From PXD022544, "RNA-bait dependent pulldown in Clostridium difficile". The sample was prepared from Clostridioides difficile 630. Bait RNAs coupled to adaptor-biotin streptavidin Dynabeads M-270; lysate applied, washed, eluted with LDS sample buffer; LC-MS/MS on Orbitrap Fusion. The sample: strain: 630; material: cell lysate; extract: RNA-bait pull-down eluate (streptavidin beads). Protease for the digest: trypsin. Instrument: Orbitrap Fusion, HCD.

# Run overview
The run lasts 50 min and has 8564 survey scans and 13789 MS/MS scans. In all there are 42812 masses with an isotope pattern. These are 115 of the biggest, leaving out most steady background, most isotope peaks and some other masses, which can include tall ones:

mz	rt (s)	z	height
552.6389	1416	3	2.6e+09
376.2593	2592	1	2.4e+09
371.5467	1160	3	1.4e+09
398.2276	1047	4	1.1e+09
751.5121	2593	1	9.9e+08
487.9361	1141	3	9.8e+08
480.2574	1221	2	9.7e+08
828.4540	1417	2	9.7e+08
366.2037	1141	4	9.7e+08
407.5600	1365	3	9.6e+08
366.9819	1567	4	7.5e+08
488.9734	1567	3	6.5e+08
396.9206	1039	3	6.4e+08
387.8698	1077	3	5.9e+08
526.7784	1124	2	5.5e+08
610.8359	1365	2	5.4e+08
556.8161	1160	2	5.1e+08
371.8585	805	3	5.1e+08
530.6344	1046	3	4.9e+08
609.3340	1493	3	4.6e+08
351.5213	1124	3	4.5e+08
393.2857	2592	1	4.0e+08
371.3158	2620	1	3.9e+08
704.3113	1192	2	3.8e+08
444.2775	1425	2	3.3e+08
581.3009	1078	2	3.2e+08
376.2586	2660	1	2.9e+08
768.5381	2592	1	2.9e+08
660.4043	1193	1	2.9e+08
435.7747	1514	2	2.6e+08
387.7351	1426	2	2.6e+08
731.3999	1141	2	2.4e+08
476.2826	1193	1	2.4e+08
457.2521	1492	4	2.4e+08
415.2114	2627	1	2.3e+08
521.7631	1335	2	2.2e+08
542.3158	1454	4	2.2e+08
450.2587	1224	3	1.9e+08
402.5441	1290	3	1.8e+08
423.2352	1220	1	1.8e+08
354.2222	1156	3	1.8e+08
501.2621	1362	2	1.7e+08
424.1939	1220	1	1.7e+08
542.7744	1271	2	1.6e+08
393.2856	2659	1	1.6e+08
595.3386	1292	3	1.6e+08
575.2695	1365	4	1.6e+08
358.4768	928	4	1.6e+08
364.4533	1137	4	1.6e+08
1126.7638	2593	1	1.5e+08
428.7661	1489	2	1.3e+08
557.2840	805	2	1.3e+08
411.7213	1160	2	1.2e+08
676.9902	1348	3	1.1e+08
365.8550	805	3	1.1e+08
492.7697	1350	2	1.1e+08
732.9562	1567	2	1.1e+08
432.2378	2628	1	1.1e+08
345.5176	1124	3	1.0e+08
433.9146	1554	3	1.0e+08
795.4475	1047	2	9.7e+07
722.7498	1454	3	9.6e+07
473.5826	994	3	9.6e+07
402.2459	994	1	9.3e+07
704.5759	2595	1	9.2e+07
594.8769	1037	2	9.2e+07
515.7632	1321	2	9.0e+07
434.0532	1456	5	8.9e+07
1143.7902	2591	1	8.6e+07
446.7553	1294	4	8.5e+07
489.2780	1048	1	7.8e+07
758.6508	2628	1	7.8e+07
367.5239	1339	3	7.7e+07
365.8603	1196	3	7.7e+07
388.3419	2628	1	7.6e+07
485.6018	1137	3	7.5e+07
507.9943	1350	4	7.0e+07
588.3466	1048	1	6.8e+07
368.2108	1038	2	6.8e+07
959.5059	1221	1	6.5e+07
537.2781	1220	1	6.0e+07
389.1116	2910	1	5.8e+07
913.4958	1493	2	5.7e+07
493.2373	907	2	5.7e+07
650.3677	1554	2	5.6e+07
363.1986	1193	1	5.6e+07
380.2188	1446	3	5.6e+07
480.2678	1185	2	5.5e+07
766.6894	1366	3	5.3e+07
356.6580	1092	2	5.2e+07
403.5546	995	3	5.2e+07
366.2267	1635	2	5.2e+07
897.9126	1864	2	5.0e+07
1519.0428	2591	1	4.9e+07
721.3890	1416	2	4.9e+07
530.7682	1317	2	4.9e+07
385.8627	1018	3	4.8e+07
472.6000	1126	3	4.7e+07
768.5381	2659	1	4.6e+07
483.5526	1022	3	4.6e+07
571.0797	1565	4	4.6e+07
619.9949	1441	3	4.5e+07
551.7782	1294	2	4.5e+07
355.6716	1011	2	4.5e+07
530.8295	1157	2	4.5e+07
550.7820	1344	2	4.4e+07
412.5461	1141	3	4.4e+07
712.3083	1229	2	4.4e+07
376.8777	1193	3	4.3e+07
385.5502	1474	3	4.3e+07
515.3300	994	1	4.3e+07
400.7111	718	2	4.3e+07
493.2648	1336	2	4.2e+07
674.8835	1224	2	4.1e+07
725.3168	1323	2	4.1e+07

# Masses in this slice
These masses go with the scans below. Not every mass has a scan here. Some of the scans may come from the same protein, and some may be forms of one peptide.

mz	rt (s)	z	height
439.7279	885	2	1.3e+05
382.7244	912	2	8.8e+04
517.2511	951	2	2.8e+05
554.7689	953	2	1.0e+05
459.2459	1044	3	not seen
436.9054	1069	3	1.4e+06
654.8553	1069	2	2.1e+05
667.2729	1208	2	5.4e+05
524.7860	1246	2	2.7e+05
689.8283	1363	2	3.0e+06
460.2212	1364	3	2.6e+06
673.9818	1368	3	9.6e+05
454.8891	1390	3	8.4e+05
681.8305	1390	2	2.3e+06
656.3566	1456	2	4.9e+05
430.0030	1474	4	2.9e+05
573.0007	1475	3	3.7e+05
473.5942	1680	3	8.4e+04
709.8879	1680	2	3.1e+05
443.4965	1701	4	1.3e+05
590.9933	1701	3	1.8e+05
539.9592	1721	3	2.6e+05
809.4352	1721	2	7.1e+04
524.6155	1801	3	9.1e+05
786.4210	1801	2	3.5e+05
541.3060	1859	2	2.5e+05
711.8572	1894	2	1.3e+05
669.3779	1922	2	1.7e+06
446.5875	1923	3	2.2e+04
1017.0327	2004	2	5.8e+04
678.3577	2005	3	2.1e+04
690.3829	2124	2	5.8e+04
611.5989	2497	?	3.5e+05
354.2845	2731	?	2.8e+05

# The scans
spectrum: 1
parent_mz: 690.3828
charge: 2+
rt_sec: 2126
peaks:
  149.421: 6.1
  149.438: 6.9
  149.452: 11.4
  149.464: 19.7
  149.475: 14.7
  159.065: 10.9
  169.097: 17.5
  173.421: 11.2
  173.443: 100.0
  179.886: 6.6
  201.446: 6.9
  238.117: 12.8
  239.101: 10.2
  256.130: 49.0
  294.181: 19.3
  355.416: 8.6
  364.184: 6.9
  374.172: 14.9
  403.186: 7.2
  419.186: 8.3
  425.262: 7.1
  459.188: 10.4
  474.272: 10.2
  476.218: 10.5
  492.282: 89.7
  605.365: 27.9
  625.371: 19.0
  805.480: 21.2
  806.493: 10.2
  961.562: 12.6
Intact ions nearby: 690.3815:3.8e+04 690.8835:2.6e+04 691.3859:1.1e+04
Assignment: [+42.0106]-VNYGVTVLPTFK (prob. 85%)
Source protein: Maltose/maltodextrin-binding periplasmic protein (malE, P0AEX9, Escherichia coli)
Assigned peaks: b2-H2O (238.117), b2-NH3 (239.101), b2 (256.130), y2 (294.181), b3 (419.186), b4-NH3 (459.188), y4-H2O (474.272), b4 (476.218), y4 (492.282), y5 (605.365), y7 (805.480), y9 (961.562)

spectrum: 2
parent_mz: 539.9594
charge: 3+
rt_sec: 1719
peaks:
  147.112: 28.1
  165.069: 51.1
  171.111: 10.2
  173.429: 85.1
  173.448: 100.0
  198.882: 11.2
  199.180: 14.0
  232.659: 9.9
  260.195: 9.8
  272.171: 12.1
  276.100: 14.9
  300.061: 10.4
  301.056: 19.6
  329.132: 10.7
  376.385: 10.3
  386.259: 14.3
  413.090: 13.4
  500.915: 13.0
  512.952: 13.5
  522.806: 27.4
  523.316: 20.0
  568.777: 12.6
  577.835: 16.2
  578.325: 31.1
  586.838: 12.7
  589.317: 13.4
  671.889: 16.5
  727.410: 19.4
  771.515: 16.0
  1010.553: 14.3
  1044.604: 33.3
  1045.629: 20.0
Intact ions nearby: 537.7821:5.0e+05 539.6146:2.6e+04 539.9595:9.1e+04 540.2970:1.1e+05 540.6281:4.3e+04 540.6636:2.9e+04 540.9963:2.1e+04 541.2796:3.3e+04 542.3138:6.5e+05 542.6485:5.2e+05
Assignment: M[+15.9949]QGLQGSEIRELLK (prob. 90%)
Source protein: Aminotransferase (CD630_36640, Q181R8)
Assigned peaks: y1 (147.112), y2 (260.195), b2 (276.100), y6 2+ (386.259), y9 2+ (522.806), y10-H2O 2+ (577.835), y10-NH3 2+ (578.325), y10 2+ (586.838), y12 2+ (671.889), y13-NH3 2+ (727.410), y6 (771.515), y9 (1044.604)

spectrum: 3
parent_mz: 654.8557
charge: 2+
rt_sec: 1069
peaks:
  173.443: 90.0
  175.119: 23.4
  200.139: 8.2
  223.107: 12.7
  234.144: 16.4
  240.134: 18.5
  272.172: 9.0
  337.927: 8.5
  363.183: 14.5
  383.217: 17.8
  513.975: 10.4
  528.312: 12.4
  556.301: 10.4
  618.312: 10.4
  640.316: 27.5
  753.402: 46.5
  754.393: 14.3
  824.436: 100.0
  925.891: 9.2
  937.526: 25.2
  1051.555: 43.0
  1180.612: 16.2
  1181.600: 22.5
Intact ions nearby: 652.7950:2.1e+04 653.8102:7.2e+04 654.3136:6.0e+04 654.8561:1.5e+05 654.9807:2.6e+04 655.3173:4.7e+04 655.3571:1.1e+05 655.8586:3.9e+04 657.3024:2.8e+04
Assignment: KENIAIQEAHR (prob. 99%)
Source protein: Small ribosomal subunit protein uS2 (rpsB, Q185S8)
Assigned peaks: y1 (175.119), b2-H2O (240.134), y3 (383.217), a5 (528.312), b5 (556.301), y5 (640.316), y6 (753.402), y7 (824.436), y8 (937.526), y9 (1051.555), y10 (1180.612)

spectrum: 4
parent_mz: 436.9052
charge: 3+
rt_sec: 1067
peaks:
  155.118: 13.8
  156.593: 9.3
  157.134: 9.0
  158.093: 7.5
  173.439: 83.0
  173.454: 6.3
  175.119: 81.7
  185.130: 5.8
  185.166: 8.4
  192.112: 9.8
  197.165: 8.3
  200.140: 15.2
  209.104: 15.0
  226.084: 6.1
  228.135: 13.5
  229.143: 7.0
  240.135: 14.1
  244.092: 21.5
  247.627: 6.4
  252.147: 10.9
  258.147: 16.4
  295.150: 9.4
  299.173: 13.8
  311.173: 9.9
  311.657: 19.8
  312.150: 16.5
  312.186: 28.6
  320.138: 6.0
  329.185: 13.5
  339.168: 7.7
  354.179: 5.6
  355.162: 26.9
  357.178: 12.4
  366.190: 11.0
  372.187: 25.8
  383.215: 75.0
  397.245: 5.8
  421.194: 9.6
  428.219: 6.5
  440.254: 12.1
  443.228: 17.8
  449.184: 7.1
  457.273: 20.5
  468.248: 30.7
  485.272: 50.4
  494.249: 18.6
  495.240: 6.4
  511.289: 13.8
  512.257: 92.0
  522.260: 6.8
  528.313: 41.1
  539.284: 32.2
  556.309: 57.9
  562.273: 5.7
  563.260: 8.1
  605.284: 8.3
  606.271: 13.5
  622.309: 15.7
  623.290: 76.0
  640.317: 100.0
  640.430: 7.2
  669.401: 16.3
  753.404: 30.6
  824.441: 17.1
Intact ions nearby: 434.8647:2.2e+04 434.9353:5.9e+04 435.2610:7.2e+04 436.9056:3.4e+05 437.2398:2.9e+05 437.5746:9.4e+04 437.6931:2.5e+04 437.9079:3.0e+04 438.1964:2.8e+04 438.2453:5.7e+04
The same neutral mass as scan 3, in a different charge state and at about the same time. Recurring here: scan 3's b5, y1, y3, y5, y6 and y7.
Assignment: KENIAIQEAHR (prob. 99%)
Source protein: Small ribosomal subunit protein uS2 (rpsB, Q185S8)
Assigned peaks: y2 2+ (156.593), internal IA-CO (157.134), y1-NH3 (158.093), y1 (175.119), internal IA (185.130), y3 2+ (192.112), internal NI-CO (200.140), internal AH (209.104), internal EN-H2O (226.084), internal NI (228.135), b2-H2O (240.135), internal EN (244.092), y4-H2O 2+ (247.627), b2 (258.147), y2-NH3 (295.150), internal NIA (299.173), y5-H2O 2+ (311.657), y5-NH3 2+ (312.150), internal ENI-H2O (339.168), b3-H2O (354.179), b3-NH3 (355.162), internal ENI (357.178), y3-NH3 (366.190), b3 (372.187), y3 (383.215), b4-NH3 (468.248), b4 (485.272), y4-H2O (494.249), y4 (512.257), a5 (528.313), b5-NH3 (539.284), b5 (556.309), y5-H2O (622.309), y5-NH3 (623.290), y5 (640.317), b6 (669.401), y6 (753.404), y7 (824.441)

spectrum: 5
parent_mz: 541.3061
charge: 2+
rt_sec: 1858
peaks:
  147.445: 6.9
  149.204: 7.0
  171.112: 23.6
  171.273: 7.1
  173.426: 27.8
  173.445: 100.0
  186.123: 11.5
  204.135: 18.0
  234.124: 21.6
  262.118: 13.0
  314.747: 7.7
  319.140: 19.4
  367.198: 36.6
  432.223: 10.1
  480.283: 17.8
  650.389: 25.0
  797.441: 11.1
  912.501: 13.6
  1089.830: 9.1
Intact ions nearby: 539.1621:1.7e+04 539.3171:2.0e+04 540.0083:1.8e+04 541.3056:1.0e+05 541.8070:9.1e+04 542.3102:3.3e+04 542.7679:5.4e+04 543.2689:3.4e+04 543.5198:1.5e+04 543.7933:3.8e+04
Assignment: AVNFGIIYGK (prob. 99%)
Source protein: DNA polymerase I (polA, Q18AY7)
Assigned peaks: b2 (171.112), y2-H2O (186.123), y2 (204.135), internal NFG (319.140), y3 (367.198), b4 (432.223), y4 (480.283), y6 (650.389)

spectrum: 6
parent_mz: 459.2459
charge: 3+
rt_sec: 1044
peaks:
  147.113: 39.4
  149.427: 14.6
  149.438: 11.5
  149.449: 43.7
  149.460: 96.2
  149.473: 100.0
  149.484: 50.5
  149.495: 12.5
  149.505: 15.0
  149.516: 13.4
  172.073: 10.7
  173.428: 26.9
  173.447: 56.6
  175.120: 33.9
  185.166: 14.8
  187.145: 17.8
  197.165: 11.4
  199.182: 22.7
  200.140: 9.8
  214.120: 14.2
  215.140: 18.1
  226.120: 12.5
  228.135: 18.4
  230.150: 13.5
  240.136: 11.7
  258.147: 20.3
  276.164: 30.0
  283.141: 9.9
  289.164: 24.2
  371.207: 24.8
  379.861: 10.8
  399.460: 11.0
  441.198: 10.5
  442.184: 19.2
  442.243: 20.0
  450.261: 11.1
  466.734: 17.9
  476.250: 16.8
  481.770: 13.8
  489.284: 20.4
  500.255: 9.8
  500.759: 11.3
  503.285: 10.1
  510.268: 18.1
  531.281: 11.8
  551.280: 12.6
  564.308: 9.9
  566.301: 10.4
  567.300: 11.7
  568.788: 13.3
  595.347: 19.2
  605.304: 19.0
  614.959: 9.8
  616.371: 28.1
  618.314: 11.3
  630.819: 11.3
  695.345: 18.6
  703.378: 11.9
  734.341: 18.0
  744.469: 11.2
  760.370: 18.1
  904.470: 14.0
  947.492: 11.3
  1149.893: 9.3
Assignment: ITKEAVEYAHSK (prob. 90%)
Source protein: Fructose-1,6-bisphosphate aldolase (fba, Q188J1)
Assigned peaks: y1 (147.113), a2 (187.145), b2 (215.140), y3 (371.207), y4 (442.243), y5 (605.304), y6 (734.341), y8 (904.470)

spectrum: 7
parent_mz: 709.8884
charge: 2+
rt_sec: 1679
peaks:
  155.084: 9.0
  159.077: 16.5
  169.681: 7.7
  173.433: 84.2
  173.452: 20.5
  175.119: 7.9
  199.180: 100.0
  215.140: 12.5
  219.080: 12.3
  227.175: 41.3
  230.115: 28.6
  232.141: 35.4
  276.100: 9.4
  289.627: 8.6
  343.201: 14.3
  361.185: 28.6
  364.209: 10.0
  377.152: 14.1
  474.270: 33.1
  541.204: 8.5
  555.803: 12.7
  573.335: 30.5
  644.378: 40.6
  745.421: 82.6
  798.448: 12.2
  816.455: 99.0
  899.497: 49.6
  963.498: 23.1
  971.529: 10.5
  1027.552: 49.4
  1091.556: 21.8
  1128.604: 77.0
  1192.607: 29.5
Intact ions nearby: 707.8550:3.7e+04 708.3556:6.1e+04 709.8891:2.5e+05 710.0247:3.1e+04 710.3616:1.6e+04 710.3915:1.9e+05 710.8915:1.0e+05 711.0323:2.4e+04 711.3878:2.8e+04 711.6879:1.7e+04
Assignment: LITGAM[+15.9949]ATAVIEGR (prob. 99%)
Source protein: Small ribosomal subunit protein uS2 (rpsB, Q185S8)
Assigned peaks: internal TG (159.077), y1 (175.119), a2 (199.180), internal IT (215.140), internal AM[+15.9949] (219.080), b2 (227.175), internal TGA (230.115), y2 (232.141), internal GAM[+15.9949] (276.100), internal ITGA (343.201), y3 (361.185), y7-H2O 2+ (364.209), internal TGAM[+15.9949] (377.152), y4 (474.270), y5 (573.335), y6 (644.378), y7 (745.421), y8-H2O (798.448), y8 (816.455), y9-CH4SO (899.497), y9 (963.498), y11-CH4SO (1027.552), y11 (1091.556), y12-CH4SO (1128.604), y12 (1192.607)

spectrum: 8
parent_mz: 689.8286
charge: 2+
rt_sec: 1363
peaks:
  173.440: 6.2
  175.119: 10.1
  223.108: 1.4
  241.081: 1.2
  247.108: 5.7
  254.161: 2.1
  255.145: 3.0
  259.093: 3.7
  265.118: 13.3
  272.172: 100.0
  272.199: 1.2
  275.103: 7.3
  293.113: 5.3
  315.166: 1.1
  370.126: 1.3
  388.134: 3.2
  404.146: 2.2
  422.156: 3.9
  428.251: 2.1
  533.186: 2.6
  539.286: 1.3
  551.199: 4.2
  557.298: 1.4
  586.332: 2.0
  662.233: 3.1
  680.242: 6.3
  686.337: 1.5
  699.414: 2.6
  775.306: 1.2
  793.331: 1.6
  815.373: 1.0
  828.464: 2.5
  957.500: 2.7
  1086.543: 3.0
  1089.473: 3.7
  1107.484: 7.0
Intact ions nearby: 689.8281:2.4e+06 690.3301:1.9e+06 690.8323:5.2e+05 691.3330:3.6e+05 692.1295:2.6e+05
Assignment: [+42.0106]-SYEEELAKDPR (prob. 85%)
Source protein: Maltose/maltodextrin-binding periplasmic protein (malE, P0AEX9, Escherichia coli)
Assigned peaks: y1 (175.119), internal EE-H2O (241.081), y2-H2O (254.161), y2-NH3 (255.145), internal EE (259.093), a2 (265.118), y2 (272.172), b2-H2O (275.103), b2 (293.113), internal AKD (315.166), internal EEE-H2O (370.126), internal EEE (388.134), b3-H2O (404.146), b3 (422.156), internal LAKD (428.251), b4-H2O (533.186), b4 (551.199), y5 (586.332), b5-H2O (662.233), b5 (680.242), y6 (699.414), b6 (793.331), y7 (828.464), y8 (957.500), y9 (1086.543), b9-H2O (1089.473), b9 (1107.484)

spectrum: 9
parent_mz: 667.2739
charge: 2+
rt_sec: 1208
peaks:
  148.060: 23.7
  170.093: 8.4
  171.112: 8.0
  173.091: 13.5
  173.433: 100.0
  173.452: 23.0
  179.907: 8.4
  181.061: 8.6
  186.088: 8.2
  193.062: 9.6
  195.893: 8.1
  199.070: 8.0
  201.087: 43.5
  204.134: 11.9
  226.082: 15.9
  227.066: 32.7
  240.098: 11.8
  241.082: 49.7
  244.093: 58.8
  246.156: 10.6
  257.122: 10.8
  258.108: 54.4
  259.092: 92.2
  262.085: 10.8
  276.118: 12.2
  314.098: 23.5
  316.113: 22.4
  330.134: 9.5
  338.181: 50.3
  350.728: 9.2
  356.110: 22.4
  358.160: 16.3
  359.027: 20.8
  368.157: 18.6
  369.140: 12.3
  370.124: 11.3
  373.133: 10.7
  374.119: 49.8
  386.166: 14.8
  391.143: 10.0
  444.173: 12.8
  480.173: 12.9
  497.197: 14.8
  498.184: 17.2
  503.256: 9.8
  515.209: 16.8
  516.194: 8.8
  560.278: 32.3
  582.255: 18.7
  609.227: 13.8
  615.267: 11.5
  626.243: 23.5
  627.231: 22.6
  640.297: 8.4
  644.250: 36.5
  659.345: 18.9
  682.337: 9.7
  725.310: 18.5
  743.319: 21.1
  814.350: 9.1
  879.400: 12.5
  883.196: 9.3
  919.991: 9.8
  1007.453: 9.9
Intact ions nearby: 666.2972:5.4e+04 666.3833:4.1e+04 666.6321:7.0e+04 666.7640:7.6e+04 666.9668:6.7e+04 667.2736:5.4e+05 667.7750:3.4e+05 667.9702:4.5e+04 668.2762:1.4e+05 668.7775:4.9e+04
Assignment: QGAEEEVAEDQE (prob. 99%)
Source protein: Small ribosomal subunit protein uS2 (rpsB, Q185S8)
Assigned peaks: y1 (148.060), b2 (186.088), b3-NH3 (240.098), b3 (257.122), y2-H2O (258.108), y2-NH3 (259.092), y2 (276.118), internal AED (316.113), internal EEV (358.160), b4-H2O (368.157), b4-NH3 (369.140), y3-H2O (373.133), y3-NH3 (374.119), b4 (386.166), y3 (391.143), internal AEDQ (444.173), b5-H2O (497.197), b5-NH3 (498.184), b5 (515.209), b6-H2O (626.243), b6-NH3 (627.231), b6 (644.250), b7-H2O (725.310), b7 (743.319), b8 (814.350)

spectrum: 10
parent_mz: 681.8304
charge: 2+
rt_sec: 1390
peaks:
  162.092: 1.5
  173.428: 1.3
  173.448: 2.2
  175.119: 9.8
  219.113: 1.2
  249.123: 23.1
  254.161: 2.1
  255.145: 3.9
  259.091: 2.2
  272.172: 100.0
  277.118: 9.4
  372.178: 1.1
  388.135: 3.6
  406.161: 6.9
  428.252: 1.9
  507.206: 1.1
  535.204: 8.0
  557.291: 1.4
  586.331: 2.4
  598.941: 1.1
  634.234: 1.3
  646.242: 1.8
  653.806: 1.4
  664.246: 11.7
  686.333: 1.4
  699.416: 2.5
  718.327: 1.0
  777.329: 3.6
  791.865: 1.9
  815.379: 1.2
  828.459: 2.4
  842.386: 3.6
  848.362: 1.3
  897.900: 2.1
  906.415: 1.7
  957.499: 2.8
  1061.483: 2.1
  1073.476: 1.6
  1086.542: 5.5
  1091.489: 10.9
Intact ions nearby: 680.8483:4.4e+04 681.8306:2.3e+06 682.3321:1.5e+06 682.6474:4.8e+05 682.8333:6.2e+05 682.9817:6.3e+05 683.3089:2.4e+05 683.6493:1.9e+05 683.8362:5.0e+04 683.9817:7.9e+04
Relative to scan 8, the neutral mass is about 16.00 Da lighter. Recurring here: scan 8's y1, y2, y5, y6, y7, y8 and y9. Moved by the same mass: that scan's b2 to 277.118, b3 to 406.161, b4 to 535.204, b5 to 664.246, b6 to 777.329.
Assignment: [+26.0157]-SYEEELAKDPR (prob. 85%)
Source protein: Maltose/maltodextrin-binding periplasmic protein (malE, P0AEX9, Escherichia coli)
Assigned peaks: y1 (175.119), a2 (249.123), y2-H2O (254.161), y2-NH3 (255.145), internal EE (259.091), y2 (272.172), b2 (277.118), internal EEL (372.178), internal EEE (388.135), b3 (406.161), internal LAKD (428.252), a4 (507.206), b4 (535.204), y5 (586.331), b5-H2O (646.242), b5 (664.246), y6 (699.416), b6 (777.329), y7 (828.459), b7 (848.362), y8 (957.499), b9-H2O (1073.476), y9 (1086.542), b9 (1091.489)

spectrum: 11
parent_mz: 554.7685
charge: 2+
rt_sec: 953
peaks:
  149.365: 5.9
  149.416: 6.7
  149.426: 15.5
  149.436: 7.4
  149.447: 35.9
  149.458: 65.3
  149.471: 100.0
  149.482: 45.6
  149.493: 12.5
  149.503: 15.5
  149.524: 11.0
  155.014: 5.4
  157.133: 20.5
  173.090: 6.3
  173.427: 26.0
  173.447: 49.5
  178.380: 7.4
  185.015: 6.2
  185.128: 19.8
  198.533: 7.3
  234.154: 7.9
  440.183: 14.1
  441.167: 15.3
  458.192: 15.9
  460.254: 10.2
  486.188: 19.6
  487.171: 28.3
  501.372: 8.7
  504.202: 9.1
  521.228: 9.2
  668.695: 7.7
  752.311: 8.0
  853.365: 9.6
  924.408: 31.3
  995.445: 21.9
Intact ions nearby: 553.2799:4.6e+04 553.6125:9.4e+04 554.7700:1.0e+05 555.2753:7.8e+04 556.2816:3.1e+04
Assignment: IAATM[+31.9898]ENAQK (prob. 90%)
Source protein: Maltose/maltodextrin-binding periplasmic protein (malE, P0AEX9, Escherichia coli)
Assigned peaks: a2 (157.133), b2 (185.128), y4 (460.254), y6 (752.311), y7 (853.365), y8 (924.408), y9 (995.445)

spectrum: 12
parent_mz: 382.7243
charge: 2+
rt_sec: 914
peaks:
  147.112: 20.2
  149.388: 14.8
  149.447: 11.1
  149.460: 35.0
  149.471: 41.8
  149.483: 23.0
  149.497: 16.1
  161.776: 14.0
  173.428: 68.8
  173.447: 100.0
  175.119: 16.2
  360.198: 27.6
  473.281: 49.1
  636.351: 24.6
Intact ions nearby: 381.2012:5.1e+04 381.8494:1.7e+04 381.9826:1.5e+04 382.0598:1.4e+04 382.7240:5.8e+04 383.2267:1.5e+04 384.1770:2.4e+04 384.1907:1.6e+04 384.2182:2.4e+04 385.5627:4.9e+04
Assignment: KYIGAGR (prob. 98%)
Source protein: Fructose-1,6-bisphosphate aldolase (fba, Q188J1)
Assigned peaks: y1 (175.119), y4 (360.198), y5 (473.281), y6 (636.351)

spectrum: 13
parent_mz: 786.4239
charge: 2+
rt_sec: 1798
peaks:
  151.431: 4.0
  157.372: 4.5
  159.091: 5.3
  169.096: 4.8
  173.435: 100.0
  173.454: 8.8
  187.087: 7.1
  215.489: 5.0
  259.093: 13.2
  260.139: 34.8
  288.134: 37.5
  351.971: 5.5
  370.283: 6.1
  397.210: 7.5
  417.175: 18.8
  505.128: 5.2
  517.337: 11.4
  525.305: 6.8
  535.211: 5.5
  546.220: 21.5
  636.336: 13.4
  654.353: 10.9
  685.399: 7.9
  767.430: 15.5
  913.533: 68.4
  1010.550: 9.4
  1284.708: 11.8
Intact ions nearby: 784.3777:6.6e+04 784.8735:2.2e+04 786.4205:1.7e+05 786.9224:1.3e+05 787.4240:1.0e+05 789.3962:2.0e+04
Assignment: TWEEIPALDKELK (prob. 90%)
Source protein: Maltose/maltodextrin-binding periplasmic protein (malE, P0AEX9, Escherichia coli)
Assigned peaks: W immonium (159.091), internal PA (169.096), internal EE (259.093), a2 (260.139), b2 (288.134), internal PALD (397.210), b3 (417.175), y4 (517.337), internal PALDK (525.305), b4 (546.220), y8 (913.533), y11 (1284.708)

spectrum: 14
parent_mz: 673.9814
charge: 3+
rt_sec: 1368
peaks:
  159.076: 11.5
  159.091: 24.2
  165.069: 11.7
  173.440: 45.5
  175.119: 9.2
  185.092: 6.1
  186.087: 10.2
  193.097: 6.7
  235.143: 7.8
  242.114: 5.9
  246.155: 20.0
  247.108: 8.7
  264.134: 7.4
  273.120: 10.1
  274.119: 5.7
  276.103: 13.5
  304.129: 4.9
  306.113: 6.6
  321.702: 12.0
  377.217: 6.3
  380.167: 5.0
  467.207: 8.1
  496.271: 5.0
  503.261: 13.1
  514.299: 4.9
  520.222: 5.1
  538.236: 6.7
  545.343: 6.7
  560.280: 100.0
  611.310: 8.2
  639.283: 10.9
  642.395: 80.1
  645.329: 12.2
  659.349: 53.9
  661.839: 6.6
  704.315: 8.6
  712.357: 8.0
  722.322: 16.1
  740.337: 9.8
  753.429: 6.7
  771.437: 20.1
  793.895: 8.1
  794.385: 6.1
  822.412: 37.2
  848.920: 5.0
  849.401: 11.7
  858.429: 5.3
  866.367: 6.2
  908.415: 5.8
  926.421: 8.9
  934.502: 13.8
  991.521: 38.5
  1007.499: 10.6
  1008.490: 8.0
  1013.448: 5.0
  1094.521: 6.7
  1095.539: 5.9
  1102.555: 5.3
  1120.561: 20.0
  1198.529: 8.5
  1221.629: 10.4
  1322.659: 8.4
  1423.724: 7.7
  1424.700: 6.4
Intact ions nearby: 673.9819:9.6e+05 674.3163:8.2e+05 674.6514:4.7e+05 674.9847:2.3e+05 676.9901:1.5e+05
Assignment: SAM[+15.9949]QYTTTEGYEPLREK (prob. 99%)
Source protein: Aminotransferase (CD630_36640, Q181R8)
Assigned peaks: b2 (159.076), b3-CH4SO (242.114), b3 (306.113), y5 2+ (321.702), y6-H2O 2+ (377.217), y8 2+ (496.271), y4 (545.343), y10 2+ (611.310), y5 (642.395), y11 2+ (661.839), y12 2+ (712.357), y6-H2O (753.429), y6 (771.437), y13 2+ (793.895), y14-H2O 2+ (848.920), y14-NH3 2+ (849.401), y7 (934.502), y8 (991.521), y9-H2O (1102.555), y9 (1120.561), y10 (1221.629), y11 (1322.659), y12 (1423.724)

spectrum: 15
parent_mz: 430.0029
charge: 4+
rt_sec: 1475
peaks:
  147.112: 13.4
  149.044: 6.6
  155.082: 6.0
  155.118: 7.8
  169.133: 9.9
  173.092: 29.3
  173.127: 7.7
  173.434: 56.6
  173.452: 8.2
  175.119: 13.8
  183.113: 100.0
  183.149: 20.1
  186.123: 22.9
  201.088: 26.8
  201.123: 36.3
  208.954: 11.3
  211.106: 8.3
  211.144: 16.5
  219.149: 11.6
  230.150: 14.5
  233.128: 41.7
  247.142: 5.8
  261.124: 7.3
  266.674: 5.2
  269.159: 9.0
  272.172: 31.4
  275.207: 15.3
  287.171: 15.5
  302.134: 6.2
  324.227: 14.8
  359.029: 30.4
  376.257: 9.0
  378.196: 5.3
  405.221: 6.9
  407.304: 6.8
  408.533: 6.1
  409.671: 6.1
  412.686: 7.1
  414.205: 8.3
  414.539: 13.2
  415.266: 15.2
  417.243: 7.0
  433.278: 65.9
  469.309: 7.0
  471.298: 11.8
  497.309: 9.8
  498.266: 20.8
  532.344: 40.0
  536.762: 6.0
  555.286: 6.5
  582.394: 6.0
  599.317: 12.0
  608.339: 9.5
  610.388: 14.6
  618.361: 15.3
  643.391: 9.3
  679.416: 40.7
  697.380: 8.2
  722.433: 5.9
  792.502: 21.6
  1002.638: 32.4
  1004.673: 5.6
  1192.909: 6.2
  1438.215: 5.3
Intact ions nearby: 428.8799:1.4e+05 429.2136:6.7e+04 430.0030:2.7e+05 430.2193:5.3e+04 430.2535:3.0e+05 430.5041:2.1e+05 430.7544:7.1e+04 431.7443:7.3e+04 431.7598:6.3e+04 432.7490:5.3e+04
Assignment: EVAETGKPILFVGTKK (prob. 99%)
Source protein: Small ribosomal subunit protein uS2 (rpsB, Q185S8)
Assigned peaks: y1 (147.112), a2 (201.123), b2-H2O (211.106), y5 2+ (266.674), internal TGK-H2O (269.159), y2 (275.207), internal TGK (287.171), internal AET (302.134), internal PIL (324.227), y3 (376.257), y4-H2O (415.266), y4 (433.278), internal PILF (471.298), y5 (532.344), y6 (679.416), y7 (792.502), y9 (1002.638)

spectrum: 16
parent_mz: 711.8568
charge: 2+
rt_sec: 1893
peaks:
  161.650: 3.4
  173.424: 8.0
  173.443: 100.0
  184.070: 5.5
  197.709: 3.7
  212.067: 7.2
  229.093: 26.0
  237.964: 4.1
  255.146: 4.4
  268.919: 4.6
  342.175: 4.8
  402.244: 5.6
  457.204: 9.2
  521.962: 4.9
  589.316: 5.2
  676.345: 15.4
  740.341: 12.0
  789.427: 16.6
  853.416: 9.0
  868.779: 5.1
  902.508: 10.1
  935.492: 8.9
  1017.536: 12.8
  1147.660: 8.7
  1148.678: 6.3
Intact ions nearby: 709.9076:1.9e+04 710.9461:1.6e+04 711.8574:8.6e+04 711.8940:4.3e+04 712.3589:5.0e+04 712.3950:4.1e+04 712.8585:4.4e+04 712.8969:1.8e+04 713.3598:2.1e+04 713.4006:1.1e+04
Assignment: NNLDLLSAYM[+15.9949]PR (prob. 90%)
Source protein: Uncharacterized protein (CD630_27160, Q183F1)
Assigned peaks: b2-NH3 (212.067), b2 (229.093), y2-NH3 (255.146), b3 (342.175), b4 (457.204), y6-CH4SO (676.345), y6 (740.341), y7-CH4SO (789.427), y7 (853.416), y8-CH4SO (902.508), y9-CH4SO (1017.536)

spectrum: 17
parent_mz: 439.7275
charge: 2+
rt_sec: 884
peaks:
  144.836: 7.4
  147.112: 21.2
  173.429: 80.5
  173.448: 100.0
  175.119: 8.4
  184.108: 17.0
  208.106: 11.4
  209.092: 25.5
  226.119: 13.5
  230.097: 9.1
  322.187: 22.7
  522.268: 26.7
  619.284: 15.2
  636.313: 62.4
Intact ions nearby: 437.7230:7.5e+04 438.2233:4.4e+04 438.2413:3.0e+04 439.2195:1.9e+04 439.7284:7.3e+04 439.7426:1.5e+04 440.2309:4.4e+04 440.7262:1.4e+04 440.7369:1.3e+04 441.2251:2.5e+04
Assignment: NKNAEFR (prob. 90%)
Source protein: Uncharacterized protein (CD630_00181, F3Y5X0)
Assigned peaks: y1 (175.119), b2-NH3 (226.119), y2 (322.187), y4 (522.268), y5-NH3 (619.284), y5 (636.313)

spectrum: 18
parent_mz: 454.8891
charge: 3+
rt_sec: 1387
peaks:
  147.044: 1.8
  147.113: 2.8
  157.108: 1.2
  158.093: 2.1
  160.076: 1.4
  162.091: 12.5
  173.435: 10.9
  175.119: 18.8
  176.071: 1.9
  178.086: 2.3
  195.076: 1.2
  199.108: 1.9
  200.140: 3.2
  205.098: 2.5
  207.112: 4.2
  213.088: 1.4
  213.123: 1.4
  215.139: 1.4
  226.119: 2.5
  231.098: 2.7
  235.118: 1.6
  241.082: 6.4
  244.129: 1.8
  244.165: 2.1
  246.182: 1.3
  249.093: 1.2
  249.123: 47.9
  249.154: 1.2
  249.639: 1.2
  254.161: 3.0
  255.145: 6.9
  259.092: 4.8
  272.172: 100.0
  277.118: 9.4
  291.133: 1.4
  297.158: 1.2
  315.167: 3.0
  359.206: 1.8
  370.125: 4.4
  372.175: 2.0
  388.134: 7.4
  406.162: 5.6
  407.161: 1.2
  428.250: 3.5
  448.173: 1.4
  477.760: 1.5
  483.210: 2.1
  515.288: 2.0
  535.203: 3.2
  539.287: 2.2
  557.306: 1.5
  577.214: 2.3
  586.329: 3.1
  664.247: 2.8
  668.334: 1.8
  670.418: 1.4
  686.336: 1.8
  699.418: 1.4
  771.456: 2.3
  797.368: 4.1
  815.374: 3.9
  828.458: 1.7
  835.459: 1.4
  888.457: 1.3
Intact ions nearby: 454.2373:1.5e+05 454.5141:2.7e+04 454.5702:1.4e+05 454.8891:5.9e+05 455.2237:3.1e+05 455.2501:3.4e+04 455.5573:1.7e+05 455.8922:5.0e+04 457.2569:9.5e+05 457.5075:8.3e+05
Same neutral mass as scan 10, in a different charge state and at about the same time. The peaks in common include that scan's b3, b4, b5, y1, y2, y5, y6 and y7.
Assignment: [+26.0157]-SYEEELAKDPR (prob. 90%)
Source protein: Maltose/maltodextrin-binding periplasmic protein (malE, P0AEX9, Escherichia coli)
Assigned peaks: y1-H2O (157.108), y1-NH3 (158.093), y1 (175.119), internal AK (200.140), internal DP (213.088), internal EE-CO (231.098), internal EE-H2O (241.082), internal KD (244.129), a2 (249.123), y4-NH3 2+ (249.639), y2-H2O (254.161), y2-NH3 (255.145), internal EE (259.092), y2 (272.172), b2 (277.118), internal AKD (315.167), internal EEE-H2O (370.125), internal EEL (372.175), internal EEE (388.134), b3 (406.162), internal LAKD (428.250), b4 (535.203), y5 (586.329), b5 (664.247), y6 (699.418), y7 (828.458)

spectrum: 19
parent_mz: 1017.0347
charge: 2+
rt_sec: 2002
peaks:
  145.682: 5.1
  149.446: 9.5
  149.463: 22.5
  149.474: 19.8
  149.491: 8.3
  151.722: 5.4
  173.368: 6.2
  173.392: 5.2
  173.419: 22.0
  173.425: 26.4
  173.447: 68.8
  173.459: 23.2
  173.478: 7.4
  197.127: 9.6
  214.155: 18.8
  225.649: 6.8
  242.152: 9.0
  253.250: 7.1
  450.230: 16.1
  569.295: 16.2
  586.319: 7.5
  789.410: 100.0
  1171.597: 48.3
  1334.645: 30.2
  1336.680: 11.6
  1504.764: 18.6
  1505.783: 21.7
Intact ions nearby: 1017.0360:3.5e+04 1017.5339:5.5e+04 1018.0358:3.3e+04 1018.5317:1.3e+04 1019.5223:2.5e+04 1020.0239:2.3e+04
Assignment: QISSLGIYPAVDPLESTSR (prob. 90%)
Source protein: ATP synthase subunit beta (atpD, Q180W5)
Assigned peaks: a2 (214.155), b2 (242.152), y4 (450.230), b6-NH3 (569.295), b6 (586.319), y7 (789.410), y11 (1171.597), y14 (1504.764)

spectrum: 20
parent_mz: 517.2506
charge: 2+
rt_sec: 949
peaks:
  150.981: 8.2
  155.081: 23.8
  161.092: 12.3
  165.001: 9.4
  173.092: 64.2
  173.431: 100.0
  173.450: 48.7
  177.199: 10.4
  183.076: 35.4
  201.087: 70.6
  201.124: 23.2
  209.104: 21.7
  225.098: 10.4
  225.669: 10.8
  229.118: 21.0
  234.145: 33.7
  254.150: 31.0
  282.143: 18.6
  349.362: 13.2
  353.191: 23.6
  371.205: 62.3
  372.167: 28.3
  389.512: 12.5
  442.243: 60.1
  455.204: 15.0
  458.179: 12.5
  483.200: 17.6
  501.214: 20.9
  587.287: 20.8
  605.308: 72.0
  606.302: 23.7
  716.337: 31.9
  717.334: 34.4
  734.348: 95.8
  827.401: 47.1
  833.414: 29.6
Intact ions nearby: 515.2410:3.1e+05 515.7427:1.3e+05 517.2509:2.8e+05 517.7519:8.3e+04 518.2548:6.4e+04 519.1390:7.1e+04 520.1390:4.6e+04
Compared with scan 6, this peptide measures about 342.23 Da lighter. Recurring here: scan 6's y3, y4, y5 and y6.
Assignment: EAVEYAHSK (prob. 99%)
Source protein: Fructose-1,6-bisphosphate aldolase (fba, Q188J1)
Assigned peaks: a2 (173.092), b2-H2O (183.076), b2 (201.087), internal VE-CO (201.124), internal AH (209.104), internal HS (225.098), internal VE (229.118), y2 (234.145), b3-H2O (282.143), y3-H2O (353.191), y3 (371.205), internal YAH (372.167), y4 (442.243), internal EYAH (501.214), y5-H2O (587.287), y5 (605.308), y6-H2O (716.337), y6-NH3 (717.334), y6 (734.348), y7 (833.414)

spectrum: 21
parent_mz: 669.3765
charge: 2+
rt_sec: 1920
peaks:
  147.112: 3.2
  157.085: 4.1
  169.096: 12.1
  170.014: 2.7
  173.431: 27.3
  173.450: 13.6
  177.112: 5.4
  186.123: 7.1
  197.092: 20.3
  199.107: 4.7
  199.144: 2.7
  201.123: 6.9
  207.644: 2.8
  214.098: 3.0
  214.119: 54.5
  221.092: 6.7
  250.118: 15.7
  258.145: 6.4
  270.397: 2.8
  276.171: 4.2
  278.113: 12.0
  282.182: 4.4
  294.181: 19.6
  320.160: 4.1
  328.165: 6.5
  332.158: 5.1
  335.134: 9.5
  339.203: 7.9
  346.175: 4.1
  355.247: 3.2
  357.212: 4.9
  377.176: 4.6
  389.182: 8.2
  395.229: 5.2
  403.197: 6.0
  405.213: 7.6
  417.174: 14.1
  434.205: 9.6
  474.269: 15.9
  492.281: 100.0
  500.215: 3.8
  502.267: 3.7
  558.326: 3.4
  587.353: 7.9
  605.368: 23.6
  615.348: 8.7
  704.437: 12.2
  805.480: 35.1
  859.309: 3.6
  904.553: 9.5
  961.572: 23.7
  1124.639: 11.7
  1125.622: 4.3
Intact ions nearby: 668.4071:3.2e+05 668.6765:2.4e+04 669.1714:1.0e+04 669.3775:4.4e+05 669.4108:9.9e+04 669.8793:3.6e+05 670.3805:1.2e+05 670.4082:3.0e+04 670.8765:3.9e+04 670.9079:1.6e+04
Against scan 1, the neutral mass is about 42.01 Da lighter. Shared peaks include scan 1's y2, y4, y5, y7 and y9. Moved by the same mass: scan 1's b2 to 214.119, b3 to 377.176, b4 to 434.205.
Assignment: VNYGVTVLPTFK (prob. 99%)
Source protein: Maltose/maltodextrin-binding periplasmic protein (malE, P0AEX9, Escherichia coli)
Assigned peaks: y1 (147.112), a2 (186.123), b2-NH3 (197.092), internal PT (199.107), internal VT (201.123), b2 (214.119), internal YG (221.092), internal NY-CO (250.118), internal GVT (258.145), y2-H2O (276.171), internal NY (278.113), y2 (294.181), internal YGV (320.160), internal PTF-H2O (328.165), internal NYG (335.134), internal PTF (346.175), internal GVTV (357.212), b3 (377.176), y3 (395.229), b4-NH3 (417.174), b4 (434.205), y4-H2O (474.269), y4 (492.281), y5-H2O (587.353), y5 (605.368), y6 (704.437), y7 (805.480), y8 (904.553), y9 (961.572), y10 (1124.639)

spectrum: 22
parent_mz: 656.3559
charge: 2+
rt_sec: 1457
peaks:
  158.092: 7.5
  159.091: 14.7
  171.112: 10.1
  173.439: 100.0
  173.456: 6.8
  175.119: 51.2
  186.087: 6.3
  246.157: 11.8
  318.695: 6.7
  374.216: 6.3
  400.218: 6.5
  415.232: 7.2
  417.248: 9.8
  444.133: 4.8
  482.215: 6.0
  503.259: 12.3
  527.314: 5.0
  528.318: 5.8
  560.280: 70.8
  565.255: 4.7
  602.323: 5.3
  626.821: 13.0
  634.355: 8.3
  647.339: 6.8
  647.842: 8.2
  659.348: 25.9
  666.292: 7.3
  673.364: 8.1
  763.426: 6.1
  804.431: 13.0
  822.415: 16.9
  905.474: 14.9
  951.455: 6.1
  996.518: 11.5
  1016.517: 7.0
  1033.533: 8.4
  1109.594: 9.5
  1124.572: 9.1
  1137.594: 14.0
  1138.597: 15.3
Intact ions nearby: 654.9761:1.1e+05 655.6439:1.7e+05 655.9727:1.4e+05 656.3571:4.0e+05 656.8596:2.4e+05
Assignment: no reliable match

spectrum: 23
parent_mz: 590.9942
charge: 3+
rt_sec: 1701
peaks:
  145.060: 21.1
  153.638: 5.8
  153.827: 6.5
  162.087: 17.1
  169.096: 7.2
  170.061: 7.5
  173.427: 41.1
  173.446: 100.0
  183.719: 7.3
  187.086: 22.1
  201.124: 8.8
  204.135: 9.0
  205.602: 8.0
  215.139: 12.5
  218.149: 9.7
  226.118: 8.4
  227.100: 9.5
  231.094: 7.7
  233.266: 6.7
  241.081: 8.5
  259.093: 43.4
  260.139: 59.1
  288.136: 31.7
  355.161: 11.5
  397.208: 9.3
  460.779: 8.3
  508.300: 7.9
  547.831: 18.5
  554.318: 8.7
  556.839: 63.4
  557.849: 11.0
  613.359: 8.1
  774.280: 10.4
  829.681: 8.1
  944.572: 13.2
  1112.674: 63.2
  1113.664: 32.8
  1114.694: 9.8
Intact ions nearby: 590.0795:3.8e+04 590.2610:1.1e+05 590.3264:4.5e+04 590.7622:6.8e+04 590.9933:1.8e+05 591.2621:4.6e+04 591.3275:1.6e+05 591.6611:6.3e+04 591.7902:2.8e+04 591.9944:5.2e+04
Assignment: TWEEIPALDKELKAK (prob. 90%)
Source protein: Maltose/maltodextrin-binding periplasmic protein (malE, P0AEX9, Escherichia coli)
Assigned peaks: y2-NH3 (201.124), y2 (218.149), a2 (260.139), b2 (288.136), internal PALD (397.208), y10-H2O 2+ (547.831), y10 2+ (556.839), y8 (944.572), y10 (1112.674)

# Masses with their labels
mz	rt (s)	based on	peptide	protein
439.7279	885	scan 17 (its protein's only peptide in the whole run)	NKNAEFR	Uncharacterized protein (F3Y5X0) (rests on one peptide)
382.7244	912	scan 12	KYIGAGR	fba
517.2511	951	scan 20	EAVEYAHSK	fba
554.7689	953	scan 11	IAATM[+31.9898]ENAQK	malE
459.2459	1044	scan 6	ITKEAVEYAHSK	fba
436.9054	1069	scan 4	KENIAIQEAHR	rpsB
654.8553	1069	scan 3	KENIAIQEAHR	rpsB
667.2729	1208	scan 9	QGAEEEVAEDQE	rpsB
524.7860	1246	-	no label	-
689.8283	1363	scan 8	[+42.0106]-SYEEELAKDPR	malE
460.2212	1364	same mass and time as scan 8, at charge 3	[+42.0106]-SYEEELAKDPR	malE
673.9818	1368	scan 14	SAM[+15.9949]QYTTTEGYEPLREK	Aminotransferase (Q181R8)
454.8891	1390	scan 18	[+26.0157]-SYEEELAKDPR	malE
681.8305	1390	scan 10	[+26.0157]-SYEEELAKDPR	malE
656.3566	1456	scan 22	no label	-
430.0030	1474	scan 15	EVAETGKPILFVGTKK	rpsB
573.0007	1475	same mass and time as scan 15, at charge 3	EVAETGKPILFVGTKK	rpsB
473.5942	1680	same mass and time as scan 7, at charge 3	LITGAM[+15.9949]ATAVIEGR	rpsB
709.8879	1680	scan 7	LITGAM[+15.9949]ATAVIEGR	rpsB
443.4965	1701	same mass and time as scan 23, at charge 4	TWEEIPALDKELKAK	malE
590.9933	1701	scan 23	TWEEIPALDKELKAK	malE
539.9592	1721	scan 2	M[+15.9949]QGLQGSEIRELLK	Aminotransferase (Q181R8)
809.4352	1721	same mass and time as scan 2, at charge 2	M[+15.9949]QGLQGSEIRELLK	Aminotransferase (Q181R8)
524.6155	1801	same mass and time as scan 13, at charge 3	TWEEIPALDKELK	malE
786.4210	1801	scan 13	TWEEIPALDKELK	malE
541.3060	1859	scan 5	AVNFGIIYGK	polA
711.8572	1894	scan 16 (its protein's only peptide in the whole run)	NNLDLLSAYM[+15.9949]PR	Uncharacterized protein (Q183F1) (rests on one peptide)
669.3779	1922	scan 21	VNYGVTVLPTFK	malE
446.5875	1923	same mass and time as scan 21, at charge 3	VNYGVTVLPTFK	malE
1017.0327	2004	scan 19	QISSLGIYPAVDPLESTSR	atpD
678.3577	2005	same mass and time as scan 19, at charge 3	QISSLGIYPAVDPLESTSR	atpD
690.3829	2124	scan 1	[+42.0106]-VNYGVTVLPTFK	malE
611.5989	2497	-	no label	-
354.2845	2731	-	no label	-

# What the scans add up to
- Scans 1, 8, 10, 11, 13, 18, 21 and 23: 5 peptides of Maltose/maltodextrin-binding periplasmic protein (malE, P0AEX9, Escherichia coli). These scans cover residues 154-168, 266-277 and 332-352 of its 396 residues.
- Scans 2 and 14: 2 peptides of Aminotransferase (CD630_36640, Q181R8). These scans cover residues 9-22 and 61-77 of its 398 residues.
- Scans 3, 4, 7, 9 and 15: 4 peptides of Small ribosomal subunit protein uS2 (rpsB, Q185S8). These scans cover residues 59-74, 168-178 and 212-237 of its 237 residues.
- Scans 6, 12 and 20: 3 peptides of Fructose-1,6-bisphosphate aldolase (fba, Q188J1). These scans cover residues 116-127 and 280-286 of its 308 residues.